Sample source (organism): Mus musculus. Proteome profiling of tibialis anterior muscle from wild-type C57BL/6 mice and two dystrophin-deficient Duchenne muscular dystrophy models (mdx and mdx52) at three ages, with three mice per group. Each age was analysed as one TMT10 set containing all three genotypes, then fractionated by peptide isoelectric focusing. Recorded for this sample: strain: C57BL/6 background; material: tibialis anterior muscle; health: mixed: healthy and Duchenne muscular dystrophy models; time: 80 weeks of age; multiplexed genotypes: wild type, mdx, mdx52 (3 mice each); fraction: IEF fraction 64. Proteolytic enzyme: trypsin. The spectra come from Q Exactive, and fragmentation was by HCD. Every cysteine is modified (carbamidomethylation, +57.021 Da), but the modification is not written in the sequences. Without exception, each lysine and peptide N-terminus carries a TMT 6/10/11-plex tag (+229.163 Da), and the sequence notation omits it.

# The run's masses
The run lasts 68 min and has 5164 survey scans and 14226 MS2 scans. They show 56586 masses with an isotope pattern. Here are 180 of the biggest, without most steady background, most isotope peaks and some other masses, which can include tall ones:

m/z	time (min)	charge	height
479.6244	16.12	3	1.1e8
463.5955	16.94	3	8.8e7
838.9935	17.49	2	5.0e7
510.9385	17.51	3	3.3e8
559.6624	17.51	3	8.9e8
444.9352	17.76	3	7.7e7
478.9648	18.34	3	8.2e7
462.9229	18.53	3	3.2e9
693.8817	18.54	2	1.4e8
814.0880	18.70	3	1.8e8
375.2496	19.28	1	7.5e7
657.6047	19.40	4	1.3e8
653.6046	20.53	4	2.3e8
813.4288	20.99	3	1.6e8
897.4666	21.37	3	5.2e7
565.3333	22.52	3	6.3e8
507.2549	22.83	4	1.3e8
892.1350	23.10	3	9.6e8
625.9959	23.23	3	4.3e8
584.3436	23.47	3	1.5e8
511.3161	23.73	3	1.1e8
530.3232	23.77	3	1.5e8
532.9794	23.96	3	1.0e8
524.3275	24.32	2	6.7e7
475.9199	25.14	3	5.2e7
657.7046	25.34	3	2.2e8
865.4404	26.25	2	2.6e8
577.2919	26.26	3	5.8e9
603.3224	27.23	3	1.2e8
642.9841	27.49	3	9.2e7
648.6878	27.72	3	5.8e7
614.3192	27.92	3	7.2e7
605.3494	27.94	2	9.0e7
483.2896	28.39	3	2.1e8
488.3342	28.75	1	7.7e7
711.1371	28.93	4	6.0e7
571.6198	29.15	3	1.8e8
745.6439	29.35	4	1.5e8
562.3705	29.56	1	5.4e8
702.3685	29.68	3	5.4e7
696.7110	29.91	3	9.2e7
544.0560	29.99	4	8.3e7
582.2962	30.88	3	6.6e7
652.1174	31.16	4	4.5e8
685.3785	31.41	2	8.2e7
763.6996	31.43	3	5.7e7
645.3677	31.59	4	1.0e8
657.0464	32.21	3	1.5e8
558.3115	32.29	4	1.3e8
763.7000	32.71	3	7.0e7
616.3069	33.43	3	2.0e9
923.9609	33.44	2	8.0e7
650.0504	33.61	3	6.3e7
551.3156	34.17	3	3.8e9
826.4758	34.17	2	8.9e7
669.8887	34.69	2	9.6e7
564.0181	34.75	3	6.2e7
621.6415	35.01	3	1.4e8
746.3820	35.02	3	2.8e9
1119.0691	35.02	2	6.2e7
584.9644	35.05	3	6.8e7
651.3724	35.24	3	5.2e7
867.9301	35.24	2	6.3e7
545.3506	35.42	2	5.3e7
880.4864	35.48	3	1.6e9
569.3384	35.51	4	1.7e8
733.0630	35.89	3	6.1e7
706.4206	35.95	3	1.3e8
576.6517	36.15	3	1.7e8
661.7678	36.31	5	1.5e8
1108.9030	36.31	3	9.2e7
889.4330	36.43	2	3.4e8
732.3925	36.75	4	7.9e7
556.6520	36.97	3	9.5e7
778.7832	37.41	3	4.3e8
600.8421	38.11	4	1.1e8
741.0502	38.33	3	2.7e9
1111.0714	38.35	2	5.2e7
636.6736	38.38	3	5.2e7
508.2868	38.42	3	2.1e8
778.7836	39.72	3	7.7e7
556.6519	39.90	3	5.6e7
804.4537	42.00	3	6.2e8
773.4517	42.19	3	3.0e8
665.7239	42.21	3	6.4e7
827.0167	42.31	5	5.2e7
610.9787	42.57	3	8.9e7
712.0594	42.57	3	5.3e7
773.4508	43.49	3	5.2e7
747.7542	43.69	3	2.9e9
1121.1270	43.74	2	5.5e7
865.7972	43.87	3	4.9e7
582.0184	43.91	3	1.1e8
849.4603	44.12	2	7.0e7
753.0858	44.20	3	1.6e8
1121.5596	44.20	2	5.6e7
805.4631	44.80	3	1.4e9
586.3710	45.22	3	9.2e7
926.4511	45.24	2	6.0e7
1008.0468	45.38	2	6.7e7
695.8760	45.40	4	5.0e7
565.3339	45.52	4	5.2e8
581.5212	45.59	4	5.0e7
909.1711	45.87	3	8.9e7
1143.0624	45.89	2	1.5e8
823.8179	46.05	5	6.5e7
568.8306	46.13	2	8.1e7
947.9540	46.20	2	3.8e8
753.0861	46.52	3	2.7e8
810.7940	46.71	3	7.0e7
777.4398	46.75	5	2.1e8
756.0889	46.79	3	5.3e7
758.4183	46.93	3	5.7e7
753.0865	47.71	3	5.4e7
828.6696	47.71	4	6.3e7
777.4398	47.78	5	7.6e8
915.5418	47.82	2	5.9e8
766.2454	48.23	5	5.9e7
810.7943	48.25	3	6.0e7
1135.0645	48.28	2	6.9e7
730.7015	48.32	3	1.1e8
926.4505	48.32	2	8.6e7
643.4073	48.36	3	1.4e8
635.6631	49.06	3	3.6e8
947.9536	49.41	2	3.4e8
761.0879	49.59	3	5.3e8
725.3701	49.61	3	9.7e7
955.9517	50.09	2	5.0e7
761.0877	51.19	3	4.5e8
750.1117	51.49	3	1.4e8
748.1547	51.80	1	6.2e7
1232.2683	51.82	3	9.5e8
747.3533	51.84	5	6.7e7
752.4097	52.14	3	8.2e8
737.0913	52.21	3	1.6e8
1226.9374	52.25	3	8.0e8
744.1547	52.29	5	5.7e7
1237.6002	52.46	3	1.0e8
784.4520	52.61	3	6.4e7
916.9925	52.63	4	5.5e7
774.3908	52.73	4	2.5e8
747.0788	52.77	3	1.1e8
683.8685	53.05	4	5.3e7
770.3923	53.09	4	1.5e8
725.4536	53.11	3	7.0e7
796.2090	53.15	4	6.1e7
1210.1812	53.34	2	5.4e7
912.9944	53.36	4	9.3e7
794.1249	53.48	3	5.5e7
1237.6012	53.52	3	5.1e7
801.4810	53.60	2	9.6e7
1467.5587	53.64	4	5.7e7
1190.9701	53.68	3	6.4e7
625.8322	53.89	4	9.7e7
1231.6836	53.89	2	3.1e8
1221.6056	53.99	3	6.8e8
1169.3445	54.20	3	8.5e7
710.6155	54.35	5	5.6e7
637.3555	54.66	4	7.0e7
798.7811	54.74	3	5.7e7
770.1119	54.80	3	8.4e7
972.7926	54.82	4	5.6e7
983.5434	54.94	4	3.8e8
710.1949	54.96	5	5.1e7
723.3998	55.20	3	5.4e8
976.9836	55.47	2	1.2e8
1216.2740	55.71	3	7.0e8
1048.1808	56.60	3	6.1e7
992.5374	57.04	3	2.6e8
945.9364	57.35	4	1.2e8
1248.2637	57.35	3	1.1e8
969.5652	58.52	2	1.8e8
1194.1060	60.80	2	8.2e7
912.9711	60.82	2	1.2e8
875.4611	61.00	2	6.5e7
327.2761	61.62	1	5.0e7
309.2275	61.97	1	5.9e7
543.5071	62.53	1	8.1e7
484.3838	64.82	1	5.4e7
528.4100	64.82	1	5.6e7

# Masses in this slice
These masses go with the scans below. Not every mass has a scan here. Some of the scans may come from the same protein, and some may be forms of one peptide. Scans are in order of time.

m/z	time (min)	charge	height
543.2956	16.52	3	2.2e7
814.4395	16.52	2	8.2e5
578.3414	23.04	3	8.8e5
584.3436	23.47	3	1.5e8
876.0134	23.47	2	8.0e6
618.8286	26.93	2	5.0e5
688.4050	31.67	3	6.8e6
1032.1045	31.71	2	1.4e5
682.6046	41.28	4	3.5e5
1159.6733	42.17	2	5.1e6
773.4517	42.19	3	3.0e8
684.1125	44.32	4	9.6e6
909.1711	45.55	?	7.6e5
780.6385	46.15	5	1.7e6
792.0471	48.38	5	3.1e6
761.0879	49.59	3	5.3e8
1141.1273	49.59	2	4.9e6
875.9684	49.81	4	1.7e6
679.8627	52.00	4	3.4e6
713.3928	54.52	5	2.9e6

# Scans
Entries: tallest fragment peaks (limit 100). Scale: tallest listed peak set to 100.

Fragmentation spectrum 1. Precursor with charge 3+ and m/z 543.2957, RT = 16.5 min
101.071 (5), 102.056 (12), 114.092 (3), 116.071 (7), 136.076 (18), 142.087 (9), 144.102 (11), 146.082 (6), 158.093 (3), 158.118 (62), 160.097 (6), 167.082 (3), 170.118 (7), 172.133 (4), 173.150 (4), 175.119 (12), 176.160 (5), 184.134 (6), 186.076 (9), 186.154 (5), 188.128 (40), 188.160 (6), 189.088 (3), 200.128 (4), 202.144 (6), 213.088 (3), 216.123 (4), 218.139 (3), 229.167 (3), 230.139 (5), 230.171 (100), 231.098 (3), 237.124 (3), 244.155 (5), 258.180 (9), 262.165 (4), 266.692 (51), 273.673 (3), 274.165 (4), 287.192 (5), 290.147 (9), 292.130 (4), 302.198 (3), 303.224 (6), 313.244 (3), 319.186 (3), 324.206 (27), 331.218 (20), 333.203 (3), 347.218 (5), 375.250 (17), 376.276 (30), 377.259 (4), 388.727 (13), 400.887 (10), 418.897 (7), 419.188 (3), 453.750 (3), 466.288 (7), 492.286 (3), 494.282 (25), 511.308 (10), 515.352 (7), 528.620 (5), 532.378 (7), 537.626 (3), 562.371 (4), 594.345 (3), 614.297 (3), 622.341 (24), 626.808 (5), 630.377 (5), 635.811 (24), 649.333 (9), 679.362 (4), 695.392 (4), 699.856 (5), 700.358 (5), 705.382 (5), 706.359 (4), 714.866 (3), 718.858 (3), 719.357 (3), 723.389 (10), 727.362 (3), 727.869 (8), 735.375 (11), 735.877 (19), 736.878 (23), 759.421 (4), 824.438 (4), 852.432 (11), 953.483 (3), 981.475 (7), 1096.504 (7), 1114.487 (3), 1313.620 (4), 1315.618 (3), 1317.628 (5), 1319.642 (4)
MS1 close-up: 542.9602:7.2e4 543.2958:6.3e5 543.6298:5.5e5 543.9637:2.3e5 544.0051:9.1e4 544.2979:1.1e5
Annotated peaks: 376.276 [y1], 532.378 [y2], 266.692 [y2(2+)], 324.206 [y3(2+)], 388.727 [y4(2+)], 649.333 [y8(2+)], 331.218 [b1], 494.282 [b2], 622.341 [b3], 723.389 [b4], 852.432 [b5], 981.475 [b6], 1096.504 [b7], 626.808 [b8(2+)], 515.352 [y2-17], 258.180 [y2-17(2+)], 630.377 [y3-17], 759.421 [y4-17], 705.382 [b4-18], 706.359 [b4-17], 303.224 [a1], 466.288 [a2], 594.345 [a3], 695.392 [a4], 824.438 [a5], 953.483 [a6], 101.071 [immonium Q], 102.056 [immonium E], 136.076 [immonium Y], 230.171 [cleaved tag]
Potential peptides:
1. TYQTEEDRK (prob. 0.99)

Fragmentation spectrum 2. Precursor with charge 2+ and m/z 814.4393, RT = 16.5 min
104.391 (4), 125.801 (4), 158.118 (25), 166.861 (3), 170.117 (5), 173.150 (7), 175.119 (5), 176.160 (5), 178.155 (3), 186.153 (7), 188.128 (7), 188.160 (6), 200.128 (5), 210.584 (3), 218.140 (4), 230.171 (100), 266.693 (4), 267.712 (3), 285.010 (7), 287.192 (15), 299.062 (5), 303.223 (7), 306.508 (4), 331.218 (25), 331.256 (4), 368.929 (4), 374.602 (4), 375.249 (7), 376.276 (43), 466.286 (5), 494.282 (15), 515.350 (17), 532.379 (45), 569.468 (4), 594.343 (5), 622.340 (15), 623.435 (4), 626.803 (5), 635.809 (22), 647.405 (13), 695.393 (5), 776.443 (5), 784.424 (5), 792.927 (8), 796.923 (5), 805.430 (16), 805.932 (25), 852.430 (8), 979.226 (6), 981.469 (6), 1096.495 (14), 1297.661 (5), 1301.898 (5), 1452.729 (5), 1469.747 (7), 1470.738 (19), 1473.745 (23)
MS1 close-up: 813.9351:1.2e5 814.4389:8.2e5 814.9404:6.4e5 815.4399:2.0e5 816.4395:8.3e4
Same neutral mass as scan 1, in a different charge state and at about the same time. The peaks in common include that scan's b2, b3, b5, b6, b7, b8(2+), y1 and y2.
Annotated peaks: 376.276 [y1], 532.379 [y2], 647.405 [y3], 776.443 [y4], 1297.661 [y8], 331.218 [b1], 494.282 [b2], 622.340 [b3], 852.430 [b5], 981.469 [b6], 1096.495 [b7], 626.803 [b8(2+)], 515.350 [y2-17], 303.223 [a1], 466.286 [a2], 594.343 [a3], 805.430 [precursor-18(2+)], 805.932 [precursor-17(2+)], 230.171 [cleaved tag]
Potential peptides:
1. TYQTEEDRK (prob. 0.99)

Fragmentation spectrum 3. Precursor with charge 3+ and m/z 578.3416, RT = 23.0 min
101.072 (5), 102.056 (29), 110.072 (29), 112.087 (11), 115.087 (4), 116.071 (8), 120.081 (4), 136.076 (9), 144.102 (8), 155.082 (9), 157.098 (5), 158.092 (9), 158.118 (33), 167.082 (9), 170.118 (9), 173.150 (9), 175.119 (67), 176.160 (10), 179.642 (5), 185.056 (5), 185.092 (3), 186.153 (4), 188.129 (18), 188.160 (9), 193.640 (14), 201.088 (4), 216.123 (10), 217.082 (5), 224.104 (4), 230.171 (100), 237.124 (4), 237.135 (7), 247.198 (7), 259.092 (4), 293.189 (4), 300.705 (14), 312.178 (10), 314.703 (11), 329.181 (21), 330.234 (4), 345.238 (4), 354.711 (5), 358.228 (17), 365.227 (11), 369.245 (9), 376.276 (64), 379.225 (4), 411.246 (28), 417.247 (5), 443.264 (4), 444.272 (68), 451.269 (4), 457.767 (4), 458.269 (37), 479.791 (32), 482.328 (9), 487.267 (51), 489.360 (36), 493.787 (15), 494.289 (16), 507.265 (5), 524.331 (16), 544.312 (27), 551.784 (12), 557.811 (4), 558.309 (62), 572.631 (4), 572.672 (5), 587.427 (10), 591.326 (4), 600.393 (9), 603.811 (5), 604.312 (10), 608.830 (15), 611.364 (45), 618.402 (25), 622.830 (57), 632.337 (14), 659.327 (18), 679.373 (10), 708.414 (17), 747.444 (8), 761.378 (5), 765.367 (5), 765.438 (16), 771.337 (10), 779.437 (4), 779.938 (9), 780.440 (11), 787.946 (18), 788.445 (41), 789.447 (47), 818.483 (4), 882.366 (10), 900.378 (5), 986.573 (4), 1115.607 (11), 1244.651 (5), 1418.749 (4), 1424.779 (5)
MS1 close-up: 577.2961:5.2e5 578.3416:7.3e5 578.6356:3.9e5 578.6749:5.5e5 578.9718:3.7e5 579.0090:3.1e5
Annotated peaks: 376.276 [y1], 489.360 [y2], 618.402 [y3], 747.444 [y4], 818.483 [y5], 587.427 [b1], 458.269 [b5(2+)], 986.573 [b6], 493.787 [b6(2+)], 1115.607 [b7], 558.309 [b7(2+)], 1244.651 [b8], 622.830 [b8(2+)], 679.373 [b9(2+)], 600.393 [y3-18], 102.056 [immonium E], 230.171 [cleaved tag], 494.289 [b6(2+) 13C]
Potential peptides:
1. KGD(-h2o)SSAEELK (prob. 0.60)
2. KGDS(-h2o)SAEELK (prob. 0.10)
3. KGDSS(-h2o)AEELK (prob. 0.10)
Positional isomers that this scan does not fully resolve.

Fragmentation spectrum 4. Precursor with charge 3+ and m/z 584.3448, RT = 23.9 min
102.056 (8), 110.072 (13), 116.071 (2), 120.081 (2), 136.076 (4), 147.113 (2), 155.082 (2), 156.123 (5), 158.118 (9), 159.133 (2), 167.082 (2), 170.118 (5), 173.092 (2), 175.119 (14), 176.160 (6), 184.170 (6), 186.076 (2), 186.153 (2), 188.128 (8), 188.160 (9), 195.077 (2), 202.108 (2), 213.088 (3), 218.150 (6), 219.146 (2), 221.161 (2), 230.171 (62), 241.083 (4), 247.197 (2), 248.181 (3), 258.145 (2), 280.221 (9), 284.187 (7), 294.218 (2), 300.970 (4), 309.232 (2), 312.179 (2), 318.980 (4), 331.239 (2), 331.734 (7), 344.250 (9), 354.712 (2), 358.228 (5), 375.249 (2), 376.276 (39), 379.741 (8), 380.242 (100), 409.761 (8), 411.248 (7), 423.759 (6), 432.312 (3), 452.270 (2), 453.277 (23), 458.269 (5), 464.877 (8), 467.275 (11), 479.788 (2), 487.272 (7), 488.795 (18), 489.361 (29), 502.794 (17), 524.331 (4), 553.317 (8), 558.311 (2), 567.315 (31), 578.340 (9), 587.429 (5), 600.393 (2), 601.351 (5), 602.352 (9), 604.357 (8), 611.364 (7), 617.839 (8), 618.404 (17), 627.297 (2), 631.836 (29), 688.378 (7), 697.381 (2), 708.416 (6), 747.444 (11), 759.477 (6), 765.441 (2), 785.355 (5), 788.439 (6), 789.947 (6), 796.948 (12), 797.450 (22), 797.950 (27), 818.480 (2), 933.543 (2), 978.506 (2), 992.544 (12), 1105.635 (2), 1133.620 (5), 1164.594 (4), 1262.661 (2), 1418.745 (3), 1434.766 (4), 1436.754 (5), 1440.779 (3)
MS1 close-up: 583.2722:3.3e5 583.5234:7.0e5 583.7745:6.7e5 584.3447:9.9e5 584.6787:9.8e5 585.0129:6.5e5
Annotated peaks: 376.276 [y1], 489.361 [y2], 618.404 [y3], 747.444 [y4], 818.480 [y5], 992.544 [y7], 1164.594 [y9], 587.429 [b1], 294.218 [b1(2+)], 759.477 [b3], 380.242 [b3(2+)], 423.759 [b4(2+)], 933.543 [b5], 467.275 [b5(2+)], 502.794 [b6(2+)], 1133.620 [b7], 567.315 [b7(2+)], 1262.661 [b8], 631.836 [b8(2+)], 688.378 [b9(2+)], 600.393 [y3-18], 458.269 [b5-18(2+)], 558.311 [b7-18(2+)], 578.340 [precursor-18(3+)], 102.056 [immonium E], 230.171 [cleaved tag]
Potential peptides:
1. KGDSSAEELK (prob. 0.99)

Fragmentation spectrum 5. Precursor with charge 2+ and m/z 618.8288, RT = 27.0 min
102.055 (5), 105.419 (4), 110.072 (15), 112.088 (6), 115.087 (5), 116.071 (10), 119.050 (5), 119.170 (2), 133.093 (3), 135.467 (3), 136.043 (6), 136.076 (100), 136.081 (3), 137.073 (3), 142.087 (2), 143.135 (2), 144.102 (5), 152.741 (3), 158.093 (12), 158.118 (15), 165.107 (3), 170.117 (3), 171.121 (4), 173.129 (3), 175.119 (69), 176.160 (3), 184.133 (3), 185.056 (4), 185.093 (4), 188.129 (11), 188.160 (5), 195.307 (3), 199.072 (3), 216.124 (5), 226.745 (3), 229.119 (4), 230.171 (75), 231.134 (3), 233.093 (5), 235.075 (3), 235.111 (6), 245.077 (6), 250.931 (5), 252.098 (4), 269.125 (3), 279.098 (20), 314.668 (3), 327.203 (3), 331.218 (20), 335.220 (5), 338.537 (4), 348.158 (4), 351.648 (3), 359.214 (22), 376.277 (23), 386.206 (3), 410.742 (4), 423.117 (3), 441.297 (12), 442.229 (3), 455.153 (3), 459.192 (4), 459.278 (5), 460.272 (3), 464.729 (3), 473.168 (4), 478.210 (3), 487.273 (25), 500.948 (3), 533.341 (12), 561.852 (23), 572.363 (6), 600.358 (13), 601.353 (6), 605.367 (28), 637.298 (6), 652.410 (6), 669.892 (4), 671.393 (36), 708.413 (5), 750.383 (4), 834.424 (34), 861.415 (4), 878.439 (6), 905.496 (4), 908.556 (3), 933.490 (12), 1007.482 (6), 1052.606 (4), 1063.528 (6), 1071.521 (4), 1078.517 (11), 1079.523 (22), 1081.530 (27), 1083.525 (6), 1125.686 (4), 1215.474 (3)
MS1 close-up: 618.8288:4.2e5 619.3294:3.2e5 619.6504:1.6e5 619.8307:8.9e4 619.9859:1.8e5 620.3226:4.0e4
Annotated peaks: 175.119 [y1], 637.298 [y5], 750.383 [y6], 878.439 [y7], 359.214 [b1], 487.273 [b2], 600.358 [b3], 671.393 [b4], 834.424 [b5], 933.490 [b6], 158.093 [y1-17], 386.206 [y3-17], 861.415 [y7-17], 331.218 [a1], 459.278 [a2], 572.363 [a3], 905.496 [a6], 348.158 [int LAM(diox)], 102.055 [immonium E], 112.088 [immonium R-17], 230.171 [cleaved tag]
Potential peptides:
1. EQLAM(diox)VER (prob. 0.90)

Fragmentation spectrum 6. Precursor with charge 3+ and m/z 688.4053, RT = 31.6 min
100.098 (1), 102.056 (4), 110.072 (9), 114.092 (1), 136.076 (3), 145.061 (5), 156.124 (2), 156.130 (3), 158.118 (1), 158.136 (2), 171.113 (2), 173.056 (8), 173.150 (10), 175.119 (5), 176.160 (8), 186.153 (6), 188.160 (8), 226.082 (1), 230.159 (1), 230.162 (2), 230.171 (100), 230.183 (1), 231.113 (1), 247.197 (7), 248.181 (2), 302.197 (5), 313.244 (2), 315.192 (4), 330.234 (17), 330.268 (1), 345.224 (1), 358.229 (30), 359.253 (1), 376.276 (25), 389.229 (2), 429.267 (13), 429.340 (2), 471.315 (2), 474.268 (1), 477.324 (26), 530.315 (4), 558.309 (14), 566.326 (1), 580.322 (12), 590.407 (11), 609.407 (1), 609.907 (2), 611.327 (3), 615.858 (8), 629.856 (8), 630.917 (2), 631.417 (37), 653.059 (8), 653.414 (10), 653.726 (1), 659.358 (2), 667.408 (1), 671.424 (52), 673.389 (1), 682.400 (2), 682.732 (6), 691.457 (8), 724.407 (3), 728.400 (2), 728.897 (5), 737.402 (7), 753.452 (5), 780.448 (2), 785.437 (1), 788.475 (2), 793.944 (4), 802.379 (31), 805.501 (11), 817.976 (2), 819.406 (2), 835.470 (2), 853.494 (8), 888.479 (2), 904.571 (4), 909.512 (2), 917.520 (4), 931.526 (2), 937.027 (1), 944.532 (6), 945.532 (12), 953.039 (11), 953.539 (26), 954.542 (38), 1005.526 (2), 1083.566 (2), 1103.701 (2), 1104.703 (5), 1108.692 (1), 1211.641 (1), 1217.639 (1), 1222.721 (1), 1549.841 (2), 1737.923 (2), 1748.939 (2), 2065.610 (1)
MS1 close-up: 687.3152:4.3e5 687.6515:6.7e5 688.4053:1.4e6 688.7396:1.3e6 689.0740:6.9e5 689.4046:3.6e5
Annotated peaks: 376.276 [y1], 477.324 [y2], 590.407 [y3], 691.457 [y4], 805.501 [y5], 904.571 [y6], 631.417 [y7(2+)], 753.452 [y9(2+)], 817.976 [y10(2+)], 853.494 [y11(2+)], 358.229 [b1], 429.267 [b2], 558.309 [b3], 802.379 [b5], 580.322 [b6(2+)], 629.856 [b7(2+)], 737.402 [b9(2+)], 793.944 [b10(2+)], 359.253 [y1-17], 230.159 [y2-18(2+)], 788.475 [y5-17], 728.400 [b9-18(2+)], 785.437 [b10-17(2+)], 835.470 [b11-18(2+)], 330.234 [a1], 530.315 [a3], 682.400 [precursor-18(3+)], 682.732 [precursor-17(3+)], 102.056 [immonium E], 230.171 [cleaved tag]
Potential peptides:
1. QAEEDKVNTLTK (prob. 0.99)

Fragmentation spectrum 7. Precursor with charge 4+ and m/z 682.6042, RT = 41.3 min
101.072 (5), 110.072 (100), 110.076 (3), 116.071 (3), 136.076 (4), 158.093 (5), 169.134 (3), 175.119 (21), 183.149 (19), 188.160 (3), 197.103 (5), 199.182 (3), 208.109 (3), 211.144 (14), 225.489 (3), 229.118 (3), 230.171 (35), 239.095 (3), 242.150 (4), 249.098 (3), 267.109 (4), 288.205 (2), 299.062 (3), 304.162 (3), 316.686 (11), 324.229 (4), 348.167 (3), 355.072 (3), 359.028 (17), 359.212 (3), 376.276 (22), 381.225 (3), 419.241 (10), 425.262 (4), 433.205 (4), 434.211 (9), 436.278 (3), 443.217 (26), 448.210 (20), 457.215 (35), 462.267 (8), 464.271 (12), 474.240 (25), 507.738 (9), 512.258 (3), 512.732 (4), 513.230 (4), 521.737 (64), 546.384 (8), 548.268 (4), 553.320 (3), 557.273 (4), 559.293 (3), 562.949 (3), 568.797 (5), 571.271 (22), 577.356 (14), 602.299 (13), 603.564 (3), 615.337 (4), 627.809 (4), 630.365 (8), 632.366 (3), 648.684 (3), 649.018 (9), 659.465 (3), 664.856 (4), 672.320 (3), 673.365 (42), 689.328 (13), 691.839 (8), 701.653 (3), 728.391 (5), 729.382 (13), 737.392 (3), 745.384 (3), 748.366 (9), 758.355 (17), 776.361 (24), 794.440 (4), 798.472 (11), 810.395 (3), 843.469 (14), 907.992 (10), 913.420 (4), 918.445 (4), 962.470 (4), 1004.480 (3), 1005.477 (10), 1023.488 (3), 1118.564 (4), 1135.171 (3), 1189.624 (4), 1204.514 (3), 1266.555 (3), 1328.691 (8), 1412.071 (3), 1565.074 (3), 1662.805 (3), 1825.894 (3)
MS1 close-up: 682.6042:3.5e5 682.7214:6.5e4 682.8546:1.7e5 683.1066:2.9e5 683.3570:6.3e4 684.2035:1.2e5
Annotated peaks: 175.119 [y1], 419.241 [y3], 632.366 [y5], 316.686 [y5(2+)], 673.365 [y12(2+)], 737.392 [y13(2+)], 843.469 [y15(2+)], 907.992 [y16(2+)], 359.212 [b1], 474.240 [b2], 602.299 [b3], 689.328 [b4], 776.361 [b5], 913.420 [b6], 457.215 [b6(2+)], 521.737 [b7(2+)], 571.271 [b8(2+)], 627.809 [b9(2+)], 691.839 [b10(2+)], 158.093 [y1-17], 615.337 [y5-17], 918.445 [y8-17], 1004.480 [y9-18], 1005.477 [y9-17], 1118.564 [y10-17], 559.293 [y10-18(2+)], 1328.691 [y12-17], 664.856 [y12-17(2+)], 728.391 [y13-18(2+)], 758.355 [b5-18], 448.210 [b6-18(2+)], 512.732 [b7-18(2+)], 748.366 [a5], 183.149 [int PL-28], 211.144 [int PL], 229.118 [int EV], 242.150 [int LQ], 249.098 [int HE-18], 267.109 [int HE], 324.229 [int PLL], 101.072 [immonium Q], 110.072 [immonium H], 230.171 [cleaved tag], 513.230 [b7-18(2+) 13C]
Potential peptides:
1. EDQSSHEVLQPLLSSSEGRPFR (prob. 0.99)

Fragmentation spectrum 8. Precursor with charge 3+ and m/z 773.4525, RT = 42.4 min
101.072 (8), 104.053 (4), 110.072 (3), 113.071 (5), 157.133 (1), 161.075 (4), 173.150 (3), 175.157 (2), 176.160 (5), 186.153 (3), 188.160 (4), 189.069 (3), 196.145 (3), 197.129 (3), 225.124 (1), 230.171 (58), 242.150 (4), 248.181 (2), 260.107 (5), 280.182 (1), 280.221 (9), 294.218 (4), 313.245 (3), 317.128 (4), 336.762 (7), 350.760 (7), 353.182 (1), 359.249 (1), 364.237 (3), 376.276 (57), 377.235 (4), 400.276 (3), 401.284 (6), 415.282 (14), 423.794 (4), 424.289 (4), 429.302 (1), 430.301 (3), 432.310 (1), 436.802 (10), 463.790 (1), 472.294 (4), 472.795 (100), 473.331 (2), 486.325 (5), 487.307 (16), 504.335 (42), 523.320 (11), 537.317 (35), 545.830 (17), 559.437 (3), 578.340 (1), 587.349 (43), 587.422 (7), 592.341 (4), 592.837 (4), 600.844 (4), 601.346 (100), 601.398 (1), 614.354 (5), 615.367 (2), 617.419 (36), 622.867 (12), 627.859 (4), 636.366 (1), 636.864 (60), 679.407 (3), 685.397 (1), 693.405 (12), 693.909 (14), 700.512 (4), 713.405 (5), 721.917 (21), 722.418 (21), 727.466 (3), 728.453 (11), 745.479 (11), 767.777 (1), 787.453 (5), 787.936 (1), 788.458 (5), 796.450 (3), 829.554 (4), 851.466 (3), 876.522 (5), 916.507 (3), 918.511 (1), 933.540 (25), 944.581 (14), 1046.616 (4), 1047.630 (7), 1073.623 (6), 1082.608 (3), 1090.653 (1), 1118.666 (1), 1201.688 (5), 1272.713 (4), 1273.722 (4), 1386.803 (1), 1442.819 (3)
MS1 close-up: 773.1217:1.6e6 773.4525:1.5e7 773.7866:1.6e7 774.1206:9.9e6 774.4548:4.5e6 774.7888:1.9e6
Annotated peaks: 376.276 [y1], 504.335 [y2], 617.419 [y3], 745.479 [y4], 876.522 [y5], 933.540 [y6], 1046.616 [y7], 294.218 [b1(2+)], 700.512 [b2], 350.760 [b2(2+)], 829.554 [b3], 415.282 [b3(2+)], 944.581 [b4], 472.795 [b4(2+)], 1073.623 [b5], 537.317 [b5(2+)], 1201.688 [b6], 601.346 [b6(2+)], 1272.713 [b7], 636.864 [b7(2+)], 693.405 [b8(2+)], 1442.819 [b9], 721.917 [b9(2+)], 851.466 [b11(2+)], 359.249 [y1-17], 486.325 [y2-18], 487.307 [y2-17], 727.466 [y4-18], 728.453 [y4-17], 916.507 [y6-17], 463.790 [b4-18(2+)], 592.341 [b6-18(2+)], 592.837 [b6-17(2+)], 627.859 [b7-18(2+)], 713.405 [b9-17(2+)], 559.437 [a1], 767.777 [precursor-17(3+)], 161.075 [int GM-28], 189.069 [int GM], 242.150 [int QL], 260.107 [int MQ], 317.128 [int GMQ], 101.072 [immonium Q], 104.053 [immonium M], 230.171 [cleaved tag], 693.909 [b8(2+) 13C], 722.418 [b9(2+) 13C], 1273.722 [b7 13C]
Potential peptides:
1. KIEDEQALGMQLQK (prob. 0.99)

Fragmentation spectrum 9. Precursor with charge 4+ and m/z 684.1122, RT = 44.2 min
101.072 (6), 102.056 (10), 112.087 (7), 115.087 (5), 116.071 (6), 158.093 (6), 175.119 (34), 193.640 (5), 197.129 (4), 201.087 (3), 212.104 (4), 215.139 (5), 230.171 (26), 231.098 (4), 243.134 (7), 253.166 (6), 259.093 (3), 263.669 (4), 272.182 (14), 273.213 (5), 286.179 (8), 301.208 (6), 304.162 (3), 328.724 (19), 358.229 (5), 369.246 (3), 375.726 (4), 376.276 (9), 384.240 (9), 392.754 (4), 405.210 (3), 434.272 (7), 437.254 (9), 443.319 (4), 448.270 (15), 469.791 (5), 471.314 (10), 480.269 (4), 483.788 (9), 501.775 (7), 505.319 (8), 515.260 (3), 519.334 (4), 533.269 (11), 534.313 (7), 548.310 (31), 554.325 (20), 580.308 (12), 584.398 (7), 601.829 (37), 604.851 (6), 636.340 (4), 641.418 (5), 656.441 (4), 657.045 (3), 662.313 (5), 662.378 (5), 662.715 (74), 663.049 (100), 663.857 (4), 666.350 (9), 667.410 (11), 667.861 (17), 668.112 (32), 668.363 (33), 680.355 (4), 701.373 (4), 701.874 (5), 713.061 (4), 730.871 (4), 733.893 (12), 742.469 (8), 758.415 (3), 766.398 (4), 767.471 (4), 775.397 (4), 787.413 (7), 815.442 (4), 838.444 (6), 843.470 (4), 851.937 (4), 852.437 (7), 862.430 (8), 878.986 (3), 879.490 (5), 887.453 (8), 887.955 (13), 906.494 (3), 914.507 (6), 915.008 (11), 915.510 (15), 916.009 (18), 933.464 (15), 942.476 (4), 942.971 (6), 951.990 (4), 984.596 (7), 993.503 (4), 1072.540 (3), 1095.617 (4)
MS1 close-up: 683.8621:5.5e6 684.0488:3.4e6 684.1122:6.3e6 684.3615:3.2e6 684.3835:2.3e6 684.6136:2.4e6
Annotated peaks: 175.119 [y1], 304.162 [y2], 405.210 [y3], 533.269 [y4], 662.313 [y5], 775.397 [y6], 862.430 [y7], 933.464 [y8], 601.829 [y10(2+)], 666.350 [y11(2+)], 730.871 [y12(2+)], 787.413 [y13(2+)], 851.937 [y14(2+)], 887.453 [y15(2+)], 193.640 [b1(2+)], 286.179 [b3(2+)], 480.269 [b6(2+)], 580.308 [b8(2+)], 701.373 [b10(2+)], 158.093 [y1-17], 515.260 [y4-18], 1072.540 [y9-17], 942.476 [y16-18(2+)], 942.971 [y16-17(2+)], 554.325 [b3-17], 667.410 [b4-17], 767.471 [b5-64], 1095.617 [b8-64], 667.861 [precursor-64(4+)], 101.072 [immonium Q], 102.056 [immonium E], 112.087 [immonium R-17], 230.171 [cleaved tag], 668.112 [precursor-64(4+) 13C], 668.363 [precursor-64(4+) 13C2], 701.874 [b10(2+) 13C], 852.437 [y14(2+) 13C], 887.955 [y15(2+) 13C]
Potential peptides:
1. RANLM(ox)QAEIEELRASLEQTER as its M+1 isotope (prob. 0.99)

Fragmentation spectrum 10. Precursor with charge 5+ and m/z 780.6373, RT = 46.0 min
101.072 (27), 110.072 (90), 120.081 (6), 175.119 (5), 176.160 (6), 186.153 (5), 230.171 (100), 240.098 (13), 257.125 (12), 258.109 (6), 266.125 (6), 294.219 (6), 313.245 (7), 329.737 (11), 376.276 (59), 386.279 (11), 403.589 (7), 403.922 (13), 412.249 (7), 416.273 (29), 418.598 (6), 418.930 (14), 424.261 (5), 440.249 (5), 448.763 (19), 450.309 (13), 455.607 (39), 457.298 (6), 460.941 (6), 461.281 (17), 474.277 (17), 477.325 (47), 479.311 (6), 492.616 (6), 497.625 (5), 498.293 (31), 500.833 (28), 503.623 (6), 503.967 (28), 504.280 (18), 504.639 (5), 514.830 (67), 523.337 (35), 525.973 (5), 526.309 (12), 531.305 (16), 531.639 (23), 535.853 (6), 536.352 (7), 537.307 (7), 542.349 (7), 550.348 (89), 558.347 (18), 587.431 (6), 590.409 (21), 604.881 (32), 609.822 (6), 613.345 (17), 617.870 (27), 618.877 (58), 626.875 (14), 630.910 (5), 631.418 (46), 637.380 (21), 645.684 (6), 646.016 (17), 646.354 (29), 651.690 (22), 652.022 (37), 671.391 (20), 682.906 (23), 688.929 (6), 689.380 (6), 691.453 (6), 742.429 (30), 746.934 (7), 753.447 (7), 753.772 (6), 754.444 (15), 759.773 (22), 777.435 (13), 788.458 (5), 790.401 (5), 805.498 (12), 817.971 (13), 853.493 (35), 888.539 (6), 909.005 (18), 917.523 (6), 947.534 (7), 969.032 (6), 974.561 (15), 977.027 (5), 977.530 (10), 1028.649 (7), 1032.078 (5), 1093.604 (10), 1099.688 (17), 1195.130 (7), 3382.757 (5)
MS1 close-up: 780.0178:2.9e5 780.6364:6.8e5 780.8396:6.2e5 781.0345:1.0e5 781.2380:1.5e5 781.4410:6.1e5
Annotated peaks: -
Potential peptides: none found

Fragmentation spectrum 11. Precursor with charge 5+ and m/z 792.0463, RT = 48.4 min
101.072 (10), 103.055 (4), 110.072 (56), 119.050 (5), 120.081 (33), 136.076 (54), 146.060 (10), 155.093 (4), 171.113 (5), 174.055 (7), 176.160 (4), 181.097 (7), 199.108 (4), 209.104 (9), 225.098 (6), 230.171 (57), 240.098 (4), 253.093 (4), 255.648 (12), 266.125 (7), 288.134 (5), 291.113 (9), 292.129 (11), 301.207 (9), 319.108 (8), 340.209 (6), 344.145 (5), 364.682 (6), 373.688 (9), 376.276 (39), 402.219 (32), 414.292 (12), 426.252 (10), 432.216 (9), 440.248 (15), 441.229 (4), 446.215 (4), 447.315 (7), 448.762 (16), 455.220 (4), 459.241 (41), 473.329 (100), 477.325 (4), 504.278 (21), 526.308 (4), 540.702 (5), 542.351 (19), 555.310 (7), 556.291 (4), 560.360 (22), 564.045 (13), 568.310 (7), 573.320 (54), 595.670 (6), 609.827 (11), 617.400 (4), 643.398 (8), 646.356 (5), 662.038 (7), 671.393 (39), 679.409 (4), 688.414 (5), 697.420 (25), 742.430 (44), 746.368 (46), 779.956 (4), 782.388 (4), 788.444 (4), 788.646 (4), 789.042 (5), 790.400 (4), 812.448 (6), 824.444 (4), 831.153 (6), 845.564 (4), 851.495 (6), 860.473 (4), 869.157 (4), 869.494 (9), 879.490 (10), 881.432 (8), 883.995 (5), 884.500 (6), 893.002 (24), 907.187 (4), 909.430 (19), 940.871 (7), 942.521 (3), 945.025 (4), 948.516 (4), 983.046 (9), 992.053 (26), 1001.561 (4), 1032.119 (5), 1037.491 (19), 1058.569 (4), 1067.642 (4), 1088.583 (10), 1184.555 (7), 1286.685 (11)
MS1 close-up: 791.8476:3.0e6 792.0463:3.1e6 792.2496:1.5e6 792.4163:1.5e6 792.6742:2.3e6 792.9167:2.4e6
Annotated peaks: 376.276 [y1], 447.315 [y2], 617.400 [y7(2+)], 845.564 [y9(2+)], 564.045 [y9(3+)], 1032.119 [y12(2+)], 688.414 [y12(3+)], 1067.642 [y13(2+)], 869.157 [y17(3+)], 301.207 [b1], 414.292 [b2], 542.351 [b3], 671.393 [b4], 742.430 [b5], 879.490 [b6], 440.248 [b6(2+)], 504.278 [b7(2+)], 568.310 [b8(2+)], 790.400 [b12(2+)], 609.827 [b9-18(2+)], 643.398 [a4], 851.495 [a6], 344.145 [int LDD], 101.072 [immonium Q], 110.072 [immonium H], 230.171 [cleaved tag], 869.494 [y17(3+) 13C]
Potential peptides:
1. ALQEAHQQTLDDLQAEEDKVNTLTKAK as its M+2 isotope (prob. 0.90)
2. ALQEAHQQTLDDLQ(deam)AEEDKVNTLTKAK as its M+1 isotope (prob. 0.05)
Either deamidation, or the instrument picked a heavier isotope.

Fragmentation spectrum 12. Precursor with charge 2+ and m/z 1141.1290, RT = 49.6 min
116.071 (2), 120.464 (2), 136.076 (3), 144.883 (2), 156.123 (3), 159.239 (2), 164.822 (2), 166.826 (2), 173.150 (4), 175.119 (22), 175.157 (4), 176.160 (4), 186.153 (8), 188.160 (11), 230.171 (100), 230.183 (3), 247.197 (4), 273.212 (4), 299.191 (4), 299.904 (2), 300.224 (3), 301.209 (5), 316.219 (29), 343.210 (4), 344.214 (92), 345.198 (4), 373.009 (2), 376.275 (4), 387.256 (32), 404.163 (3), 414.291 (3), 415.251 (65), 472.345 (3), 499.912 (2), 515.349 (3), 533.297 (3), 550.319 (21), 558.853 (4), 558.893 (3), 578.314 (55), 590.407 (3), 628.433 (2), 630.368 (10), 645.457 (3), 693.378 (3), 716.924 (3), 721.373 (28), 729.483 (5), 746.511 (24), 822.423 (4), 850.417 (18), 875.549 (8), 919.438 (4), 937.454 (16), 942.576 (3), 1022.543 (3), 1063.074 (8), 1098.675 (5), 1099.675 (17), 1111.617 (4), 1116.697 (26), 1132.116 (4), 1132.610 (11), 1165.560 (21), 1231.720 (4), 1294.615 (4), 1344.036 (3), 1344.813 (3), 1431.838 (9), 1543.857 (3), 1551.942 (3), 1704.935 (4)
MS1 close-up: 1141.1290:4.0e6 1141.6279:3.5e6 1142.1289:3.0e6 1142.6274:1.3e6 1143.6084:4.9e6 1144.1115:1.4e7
Annotated peaks: 175.119 [y1], 645.457 [y3], 746.511 [y4], 875.549 [y5], 1116.697 [y7], 558.853 [y7(2+)], 1231.720 [y8], 1344.813 [y9], 1431.838 [y10], 344.214 [b1], 415.251 [b2], 578.314 [b3], 721.373 [b4], 850.417 [b5], 937.454 [b6], 1165.560 [b8], 515.349 [y2-17], 628.433 [y3-17], 729.483 [y4-17], 1099.675 [y7-17], 1543.857 [y11-17], 919.438 [b6-18], 316.219 [a1], 387.256 [a2], 550.319 [a3], 693.378 [a4], 822.423 [a5], 1132.116 [precursor-18(2+)], 1132.610 [precursor-17(2+)], 136.076 [immonium Y], 230.171 [cleaved tag]
Potential peptides:
1. NAYE(me)ESLDQLETLKR (prob. 0.90)

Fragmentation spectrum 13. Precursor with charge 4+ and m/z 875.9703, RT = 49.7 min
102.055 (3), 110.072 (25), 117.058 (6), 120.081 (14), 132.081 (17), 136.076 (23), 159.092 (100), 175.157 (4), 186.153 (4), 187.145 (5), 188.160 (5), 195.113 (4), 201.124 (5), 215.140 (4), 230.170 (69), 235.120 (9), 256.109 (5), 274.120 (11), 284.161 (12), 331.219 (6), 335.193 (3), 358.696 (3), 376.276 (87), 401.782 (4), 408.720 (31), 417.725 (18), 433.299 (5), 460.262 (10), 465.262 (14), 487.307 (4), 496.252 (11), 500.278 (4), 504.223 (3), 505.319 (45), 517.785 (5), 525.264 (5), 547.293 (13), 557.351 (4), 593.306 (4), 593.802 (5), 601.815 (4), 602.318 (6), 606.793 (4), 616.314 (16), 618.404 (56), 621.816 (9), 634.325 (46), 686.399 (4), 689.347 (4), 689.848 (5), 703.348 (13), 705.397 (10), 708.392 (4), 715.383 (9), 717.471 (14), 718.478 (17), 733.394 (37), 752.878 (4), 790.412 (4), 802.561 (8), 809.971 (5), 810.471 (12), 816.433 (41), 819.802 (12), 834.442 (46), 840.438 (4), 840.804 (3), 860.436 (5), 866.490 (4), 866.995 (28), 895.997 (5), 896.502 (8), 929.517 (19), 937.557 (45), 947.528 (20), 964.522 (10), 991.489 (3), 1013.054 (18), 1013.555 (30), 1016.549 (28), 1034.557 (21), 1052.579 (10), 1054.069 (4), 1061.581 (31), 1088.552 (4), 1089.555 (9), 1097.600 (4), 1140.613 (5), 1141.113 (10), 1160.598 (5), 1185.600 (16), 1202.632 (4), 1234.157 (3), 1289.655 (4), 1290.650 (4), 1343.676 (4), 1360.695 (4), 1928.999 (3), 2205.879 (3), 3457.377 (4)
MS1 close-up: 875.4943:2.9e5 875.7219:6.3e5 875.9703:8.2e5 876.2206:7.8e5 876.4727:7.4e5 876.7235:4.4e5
Annotated peaks: 376.276 [y1], 505.319 [y2], 618.404 [y3], 717.471 [y4], 937.557 [y6], 1052.579 [y7], 809.971 [y12(2+)], 895.997 [y14(2+)], 964.522 [y15(2+)], 1013.054 [y16(2+)], 1061.581 [y17(2+)], 1140.613 [y19(2+)], 331.219 [b1], 460.262 [b2], 547.293 [b3], 634.325 [b4], 733.394 [b5], 834.442 [b6], 947.528 [b7], 1034.557 [b8], 487.307 [y2-18], 517.785 [y7-18(2+)], 616.314 [b4-18], 715.383 [b5-18], 816.433 [b6-18], 929.517 [b7-18], 1016.549 [b8-18], 1202.632 [b9-18], 1289.655 [b10-18], 1360.695 [b11-18], 705.397 [a5], 187.145 [int TL-28], 195.113 [int PP], 201.124 [int VT], 215.140 [int TL], 235.120 [int PH], 256.109 [int SW-18], 274.120 [int SW], 504.223 [int PPHGD], 102.055 [immonium E], 110.072 [immonium H], 136.076 [immonium Y], 159.092 [immonium W], 230.170 [cleaved tag], 718.478 [y4 13C], 810.471 [y12(2+) 13C], 896.502 [y14(2+) 13C], 1013.555 [y16(2+) 13C], 1141.113 [y19(2+) 13C], 1290.650 [b10-18 13C]
Potential peptides:
1. TESSVTLSWSAPPHGDRPVTIDGYVLEK as its M+1 isotope (prob. 0.99)

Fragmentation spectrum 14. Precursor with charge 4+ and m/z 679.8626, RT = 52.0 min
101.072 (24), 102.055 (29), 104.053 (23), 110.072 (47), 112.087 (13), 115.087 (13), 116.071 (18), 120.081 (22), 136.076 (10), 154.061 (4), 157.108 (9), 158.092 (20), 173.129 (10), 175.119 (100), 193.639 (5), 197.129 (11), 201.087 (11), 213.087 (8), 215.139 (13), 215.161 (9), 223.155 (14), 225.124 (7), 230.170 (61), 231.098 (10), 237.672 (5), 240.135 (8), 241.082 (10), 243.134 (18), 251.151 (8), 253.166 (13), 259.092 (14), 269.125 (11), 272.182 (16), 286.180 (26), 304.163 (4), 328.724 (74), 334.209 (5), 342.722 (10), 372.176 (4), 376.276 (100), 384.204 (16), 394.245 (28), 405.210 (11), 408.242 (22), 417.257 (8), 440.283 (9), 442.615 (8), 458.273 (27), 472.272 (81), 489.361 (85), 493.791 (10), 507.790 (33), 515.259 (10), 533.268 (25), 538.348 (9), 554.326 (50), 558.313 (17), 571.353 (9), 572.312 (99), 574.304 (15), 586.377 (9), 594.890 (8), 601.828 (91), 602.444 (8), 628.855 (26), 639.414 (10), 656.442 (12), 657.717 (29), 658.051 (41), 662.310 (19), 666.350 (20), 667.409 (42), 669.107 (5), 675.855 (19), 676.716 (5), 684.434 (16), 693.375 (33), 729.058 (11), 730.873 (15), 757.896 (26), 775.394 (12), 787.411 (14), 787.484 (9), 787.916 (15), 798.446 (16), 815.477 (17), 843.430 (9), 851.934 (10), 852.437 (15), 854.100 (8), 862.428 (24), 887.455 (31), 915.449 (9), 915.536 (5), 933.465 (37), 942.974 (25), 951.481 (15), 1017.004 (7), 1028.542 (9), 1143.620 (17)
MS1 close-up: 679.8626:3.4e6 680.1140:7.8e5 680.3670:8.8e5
Annotated peaks: 175.119 [y1], 304.163 [y2], 405.210 [y3], 533.268 [y4], 662.310 [y5], 775.394 [y6], 862.428 [y7], 933.465 [y8], 601.828 [y10(2+)], 666.350 [y11(2+)], 730.873 [y12(2+)], 787.411 [y13(2+)], 851.934 [y14(2+)], 887.455 [y15(2+)], 951.481 [y16(2+)], 1017.004 [y17(2+)], 193.639 [b1(2+)], 571.353 [b3], 286.180 [b3(2+)], 684.434 [b4], 342.722 [b4(2+)], 815.477 [b5], 408.242 [b5(2+)], 472.272 [b6(2+)], 507.790 [b7(2+)], 1143.620 [b8], 572.312 [b8(2+)], 628.855 [b9(2+)], 693.375 [b10(2+)], 757.896 [b11(2+)], 157.108 [y1-18], 158.092 [y1-17], 515.259 [y4-18], 915.449 [y8-18], 843.430 [y14-17(2+)], 942.974 [y16-17(2+)], 440.283 [b2-17], 554.326 [b3-17], 667.409 [b4-17], 334.209 [b4-17(2+)], 798.446 [b5-17], 656.442 [a4], 787.484 [a5], 201.087 [int AE], 213.087 [int TE-18], 215.139 [int EI-28], 225.124 [int EI-18], 231.098 [int TE], 241.082 [int EE-18], 243.134 [int EI], 259.092 [int EE], 372.176 [int EIE], 101.072 [immonium Q], 102.055 [immonium E], 104.053 [immonium M], 112.087 [immonium R-17], 230.170 [cleaved tag], 787.916 [y13(2+) 13C], 852.437 [y14(2+) 13C]
Potential peptides:
1. RANLMQAEIEELRASLEQTER (prob. 0.99)

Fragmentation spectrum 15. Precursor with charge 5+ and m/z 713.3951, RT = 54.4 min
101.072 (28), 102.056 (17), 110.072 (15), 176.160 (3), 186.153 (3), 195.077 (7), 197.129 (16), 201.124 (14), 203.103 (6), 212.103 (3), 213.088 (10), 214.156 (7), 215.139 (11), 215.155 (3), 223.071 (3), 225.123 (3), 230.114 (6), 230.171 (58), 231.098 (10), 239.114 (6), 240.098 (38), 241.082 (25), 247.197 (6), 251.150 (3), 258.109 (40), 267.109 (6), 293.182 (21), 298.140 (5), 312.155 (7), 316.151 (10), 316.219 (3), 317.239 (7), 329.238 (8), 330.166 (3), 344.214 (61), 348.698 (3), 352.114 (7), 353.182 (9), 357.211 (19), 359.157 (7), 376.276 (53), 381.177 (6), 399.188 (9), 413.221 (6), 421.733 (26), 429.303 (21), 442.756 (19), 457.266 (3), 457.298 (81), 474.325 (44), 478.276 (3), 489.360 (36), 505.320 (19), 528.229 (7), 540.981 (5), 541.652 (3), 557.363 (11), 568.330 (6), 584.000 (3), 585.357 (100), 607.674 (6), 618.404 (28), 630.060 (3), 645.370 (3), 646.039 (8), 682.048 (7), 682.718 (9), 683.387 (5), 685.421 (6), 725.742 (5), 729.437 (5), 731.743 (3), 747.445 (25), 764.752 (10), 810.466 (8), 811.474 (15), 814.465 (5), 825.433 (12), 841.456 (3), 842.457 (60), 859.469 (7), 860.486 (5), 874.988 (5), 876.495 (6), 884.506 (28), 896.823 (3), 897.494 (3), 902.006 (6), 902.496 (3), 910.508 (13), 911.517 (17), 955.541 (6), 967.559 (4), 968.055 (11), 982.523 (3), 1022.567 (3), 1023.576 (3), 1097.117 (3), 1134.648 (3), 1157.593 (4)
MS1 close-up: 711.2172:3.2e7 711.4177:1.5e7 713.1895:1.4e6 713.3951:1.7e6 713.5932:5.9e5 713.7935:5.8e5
Annotated peaks: 376.276 [y1], 505.320 [y2], 618.404 [y3], 747.445 [y4], 884.506 [y5], 442.756 [y5(2+)], 811.474 [y10(2+)], 911.517 [y12(2+)], 968.055 [y13(2+)], 344.214 [b1], 457.298 [b2], 585.357 [b3], 842.457 [b5], 955.541 [b6], 1157.593 [b8], 982.523 [b22(3+)], 729.437 [y4-18], 1023.576 [y14-17(2+)], 568.330 [b3-17], 825.433 [b5-17], 316.219 [a1], 429.303 [a2], 557.363 [a3], 814.465 [a5], 197.129 [int LT-18], 201.124 [int IS], 203.103 [int TE-28], 213.088 [int TE-18], 215.139 [int LT], 230.114 [int QE-28], 231.098 [int TE], 239.114 [int HE-28], 240.098 [int QE-18], 251.150 [int IH], 258.109 [int QE], 267.109 [int HE], 298.140 [int ISD-18], 312.155 [int EIS-18], 316.151 [int ISD], 330.166 [int EIS], 359.157 [int TEQ], 101.072 [immonium Q], 102.056 [immonium E], 110.072 [immonium H], 230.171 [cleaved tag]
Potential peptides:
1. NLQQEISDLTEQIAEGGKH(ox)IHELEK (prob. 0.50)

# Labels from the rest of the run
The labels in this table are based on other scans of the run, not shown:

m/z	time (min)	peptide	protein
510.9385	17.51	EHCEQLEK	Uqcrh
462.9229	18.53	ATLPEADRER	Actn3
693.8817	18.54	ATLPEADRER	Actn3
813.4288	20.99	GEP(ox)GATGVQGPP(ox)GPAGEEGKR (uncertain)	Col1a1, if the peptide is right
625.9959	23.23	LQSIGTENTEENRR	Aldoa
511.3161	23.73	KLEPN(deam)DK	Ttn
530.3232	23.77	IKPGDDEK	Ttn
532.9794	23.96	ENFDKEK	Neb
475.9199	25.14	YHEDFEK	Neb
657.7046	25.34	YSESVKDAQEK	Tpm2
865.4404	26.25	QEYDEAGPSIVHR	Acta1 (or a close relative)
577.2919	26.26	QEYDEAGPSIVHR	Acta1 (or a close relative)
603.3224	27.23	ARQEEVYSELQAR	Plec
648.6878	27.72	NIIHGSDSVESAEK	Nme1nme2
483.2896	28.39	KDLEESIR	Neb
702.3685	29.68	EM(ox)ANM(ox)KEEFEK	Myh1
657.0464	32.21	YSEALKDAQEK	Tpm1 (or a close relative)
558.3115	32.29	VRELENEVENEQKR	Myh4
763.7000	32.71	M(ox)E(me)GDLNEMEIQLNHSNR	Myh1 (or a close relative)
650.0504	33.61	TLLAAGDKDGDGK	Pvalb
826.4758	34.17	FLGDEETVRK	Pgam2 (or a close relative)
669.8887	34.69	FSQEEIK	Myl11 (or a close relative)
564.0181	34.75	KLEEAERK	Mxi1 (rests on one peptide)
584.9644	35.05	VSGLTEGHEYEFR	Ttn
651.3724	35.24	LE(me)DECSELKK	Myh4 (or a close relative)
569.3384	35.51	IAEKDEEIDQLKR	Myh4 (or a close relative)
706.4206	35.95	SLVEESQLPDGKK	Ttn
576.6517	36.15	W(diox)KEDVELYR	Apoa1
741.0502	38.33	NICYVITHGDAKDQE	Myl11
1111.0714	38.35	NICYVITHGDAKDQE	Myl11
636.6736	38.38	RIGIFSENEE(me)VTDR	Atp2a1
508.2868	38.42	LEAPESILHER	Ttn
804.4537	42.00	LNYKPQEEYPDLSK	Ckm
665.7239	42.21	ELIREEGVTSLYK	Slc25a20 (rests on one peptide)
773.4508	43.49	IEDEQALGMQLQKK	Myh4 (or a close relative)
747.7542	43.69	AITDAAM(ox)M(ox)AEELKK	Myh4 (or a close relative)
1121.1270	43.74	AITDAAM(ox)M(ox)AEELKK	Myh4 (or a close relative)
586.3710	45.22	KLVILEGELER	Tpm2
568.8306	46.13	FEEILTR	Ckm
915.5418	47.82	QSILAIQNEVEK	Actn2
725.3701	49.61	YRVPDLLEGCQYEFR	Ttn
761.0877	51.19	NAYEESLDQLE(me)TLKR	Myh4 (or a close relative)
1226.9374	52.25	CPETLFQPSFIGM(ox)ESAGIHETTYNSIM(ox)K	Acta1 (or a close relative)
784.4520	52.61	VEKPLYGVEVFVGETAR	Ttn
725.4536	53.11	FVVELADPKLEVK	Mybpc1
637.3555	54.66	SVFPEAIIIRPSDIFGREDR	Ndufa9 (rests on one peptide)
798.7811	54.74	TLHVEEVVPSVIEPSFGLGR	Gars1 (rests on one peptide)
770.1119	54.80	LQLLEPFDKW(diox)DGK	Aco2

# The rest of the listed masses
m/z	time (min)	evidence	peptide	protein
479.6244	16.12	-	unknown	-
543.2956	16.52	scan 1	TYQTEEDRK	Myh4 (or a close relative)
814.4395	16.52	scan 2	TYQTEEDRK	Myh4 (or a close relative)
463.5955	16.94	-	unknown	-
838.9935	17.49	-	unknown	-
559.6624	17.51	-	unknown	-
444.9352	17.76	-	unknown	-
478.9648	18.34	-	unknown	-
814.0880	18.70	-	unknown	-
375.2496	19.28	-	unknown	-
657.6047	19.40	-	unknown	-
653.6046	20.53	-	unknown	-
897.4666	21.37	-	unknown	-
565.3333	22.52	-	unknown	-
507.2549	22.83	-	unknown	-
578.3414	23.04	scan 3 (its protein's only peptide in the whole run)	KGD(-h2o)SSAEELK (site uncertain)	Rpl13 (rests on one peptide)
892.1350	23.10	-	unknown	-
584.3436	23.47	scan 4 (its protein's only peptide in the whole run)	KGDSSAEELK	Rpl13 (rests on one peptide)
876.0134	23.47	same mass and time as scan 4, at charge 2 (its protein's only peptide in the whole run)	KGDSSAEELK	Rpl13 (rests on one peptide)
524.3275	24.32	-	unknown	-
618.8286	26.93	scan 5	EQLAM(diox)VER	Myh4 (or a close relative)
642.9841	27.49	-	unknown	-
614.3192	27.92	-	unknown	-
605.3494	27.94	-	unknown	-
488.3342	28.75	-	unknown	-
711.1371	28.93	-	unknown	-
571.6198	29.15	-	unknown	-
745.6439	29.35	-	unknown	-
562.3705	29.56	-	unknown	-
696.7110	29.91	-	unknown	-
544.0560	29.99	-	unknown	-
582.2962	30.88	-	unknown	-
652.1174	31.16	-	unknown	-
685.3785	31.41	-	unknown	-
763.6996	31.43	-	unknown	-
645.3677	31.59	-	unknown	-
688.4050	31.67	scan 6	QAEEDKVNTLTK	Myh4 (or a close relative)
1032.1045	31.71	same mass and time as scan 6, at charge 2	QAEEDKVNTLTK	Myh4 (or a close relative)
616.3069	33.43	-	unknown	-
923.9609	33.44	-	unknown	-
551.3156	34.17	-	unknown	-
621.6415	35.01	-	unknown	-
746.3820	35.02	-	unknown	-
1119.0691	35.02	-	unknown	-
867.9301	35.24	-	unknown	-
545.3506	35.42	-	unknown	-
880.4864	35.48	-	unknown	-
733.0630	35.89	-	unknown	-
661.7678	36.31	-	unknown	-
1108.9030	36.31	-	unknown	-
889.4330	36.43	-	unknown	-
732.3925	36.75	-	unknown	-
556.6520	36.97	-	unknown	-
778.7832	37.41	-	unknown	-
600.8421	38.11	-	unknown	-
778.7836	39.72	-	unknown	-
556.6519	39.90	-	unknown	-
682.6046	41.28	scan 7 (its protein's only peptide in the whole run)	EDQSSHEVLQPLLSSSEGRPFR	Hectd4 (rests on one peptide)
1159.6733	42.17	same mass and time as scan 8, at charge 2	KIEDEQALGMQLQK	Myh4 (or a close relative)
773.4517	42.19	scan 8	KIEDEQALGMQLQK	Myh4 (or a close relative)
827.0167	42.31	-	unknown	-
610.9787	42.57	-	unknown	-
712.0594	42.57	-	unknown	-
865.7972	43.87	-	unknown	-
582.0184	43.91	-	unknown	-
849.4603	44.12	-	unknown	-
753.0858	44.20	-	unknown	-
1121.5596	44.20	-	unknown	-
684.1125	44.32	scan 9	RANLM(ox)QAEIEELRASLEQTER as its M+1 isotope	Myh4
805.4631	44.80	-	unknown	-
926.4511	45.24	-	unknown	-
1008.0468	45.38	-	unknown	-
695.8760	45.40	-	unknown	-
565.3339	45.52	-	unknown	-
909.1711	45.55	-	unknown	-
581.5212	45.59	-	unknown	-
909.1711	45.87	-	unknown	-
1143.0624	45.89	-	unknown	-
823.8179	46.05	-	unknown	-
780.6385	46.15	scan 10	unknown	-
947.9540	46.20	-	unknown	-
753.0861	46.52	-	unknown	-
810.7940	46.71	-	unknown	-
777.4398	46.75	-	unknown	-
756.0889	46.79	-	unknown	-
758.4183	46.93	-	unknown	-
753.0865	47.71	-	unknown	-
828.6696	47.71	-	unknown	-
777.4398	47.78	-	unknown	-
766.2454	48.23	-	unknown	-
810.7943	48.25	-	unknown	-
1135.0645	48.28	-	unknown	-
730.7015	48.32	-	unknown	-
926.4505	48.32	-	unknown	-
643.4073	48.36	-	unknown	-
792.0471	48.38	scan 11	ALQEAHQQTLDDLQAEEDKVNTLTKAK as its M+2 isotope	Myh4 (or a close relative)
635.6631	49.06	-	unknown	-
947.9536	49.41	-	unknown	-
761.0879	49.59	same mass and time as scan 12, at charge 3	NAYE(me)ESLDQLETLKR	Myh4 (or a close relative)
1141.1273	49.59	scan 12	NAYE(me)ESLDQLETLKR	Myh4 (or a close relative)
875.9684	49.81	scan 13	TESSVTLSWSAPPHGDRPVTIDGYVLEK as its M+1 isotope	Obscn
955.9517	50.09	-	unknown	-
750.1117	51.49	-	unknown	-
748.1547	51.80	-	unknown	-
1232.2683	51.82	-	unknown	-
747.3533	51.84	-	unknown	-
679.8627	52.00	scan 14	RANLMQAEIEELRASLEQTER	Myh4
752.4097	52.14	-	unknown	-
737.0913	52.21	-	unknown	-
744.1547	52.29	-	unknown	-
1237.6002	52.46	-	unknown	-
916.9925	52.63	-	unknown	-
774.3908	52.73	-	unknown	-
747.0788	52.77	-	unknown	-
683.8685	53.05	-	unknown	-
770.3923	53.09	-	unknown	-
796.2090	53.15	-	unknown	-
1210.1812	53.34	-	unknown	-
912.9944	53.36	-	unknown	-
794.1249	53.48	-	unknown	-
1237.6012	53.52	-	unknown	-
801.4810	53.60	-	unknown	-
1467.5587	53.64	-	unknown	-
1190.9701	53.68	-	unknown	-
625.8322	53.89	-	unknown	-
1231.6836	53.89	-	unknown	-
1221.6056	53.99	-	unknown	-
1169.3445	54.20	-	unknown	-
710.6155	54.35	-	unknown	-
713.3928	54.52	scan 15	NLQQEISDLTEQIAEGGKH(ox)IHELEK (uncertain)	Myh4 (or a close relative), if the peptide is right
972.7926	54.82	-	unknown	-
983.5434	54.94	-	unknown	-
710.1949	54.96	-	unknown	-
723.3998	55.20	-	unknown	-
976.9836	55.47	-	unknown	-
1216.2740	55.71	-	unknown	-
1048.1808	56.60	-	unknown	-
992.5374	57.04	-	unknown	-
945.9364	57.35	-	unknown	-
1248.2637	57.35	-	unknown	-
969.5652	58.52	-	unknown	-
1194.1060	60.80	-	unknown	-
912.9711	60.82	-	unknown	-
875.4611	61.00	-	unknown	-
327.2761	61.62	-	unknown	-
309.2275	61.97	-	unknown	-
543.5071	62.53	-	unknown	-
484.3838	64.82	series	likely an ethoxylated polymer, in a series with steps of C2H4O	-
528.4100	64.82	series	likely an ethoxylated polymer, in a series with steps of C2H4O	-

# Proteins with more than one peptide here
- Scans 1, 2, 5, 6, 8, 9, 11, 12 and 14: 7 peptides of Myosin-4 (Myh4, Q5SX39). These scans cover residues 1002-1028, 1097-1110, 1490-1504, 1673-1701 and 1855-1863 of its 1939 residues. 6 of the peptides could also come from a close relative. Scan 15 may belong here too.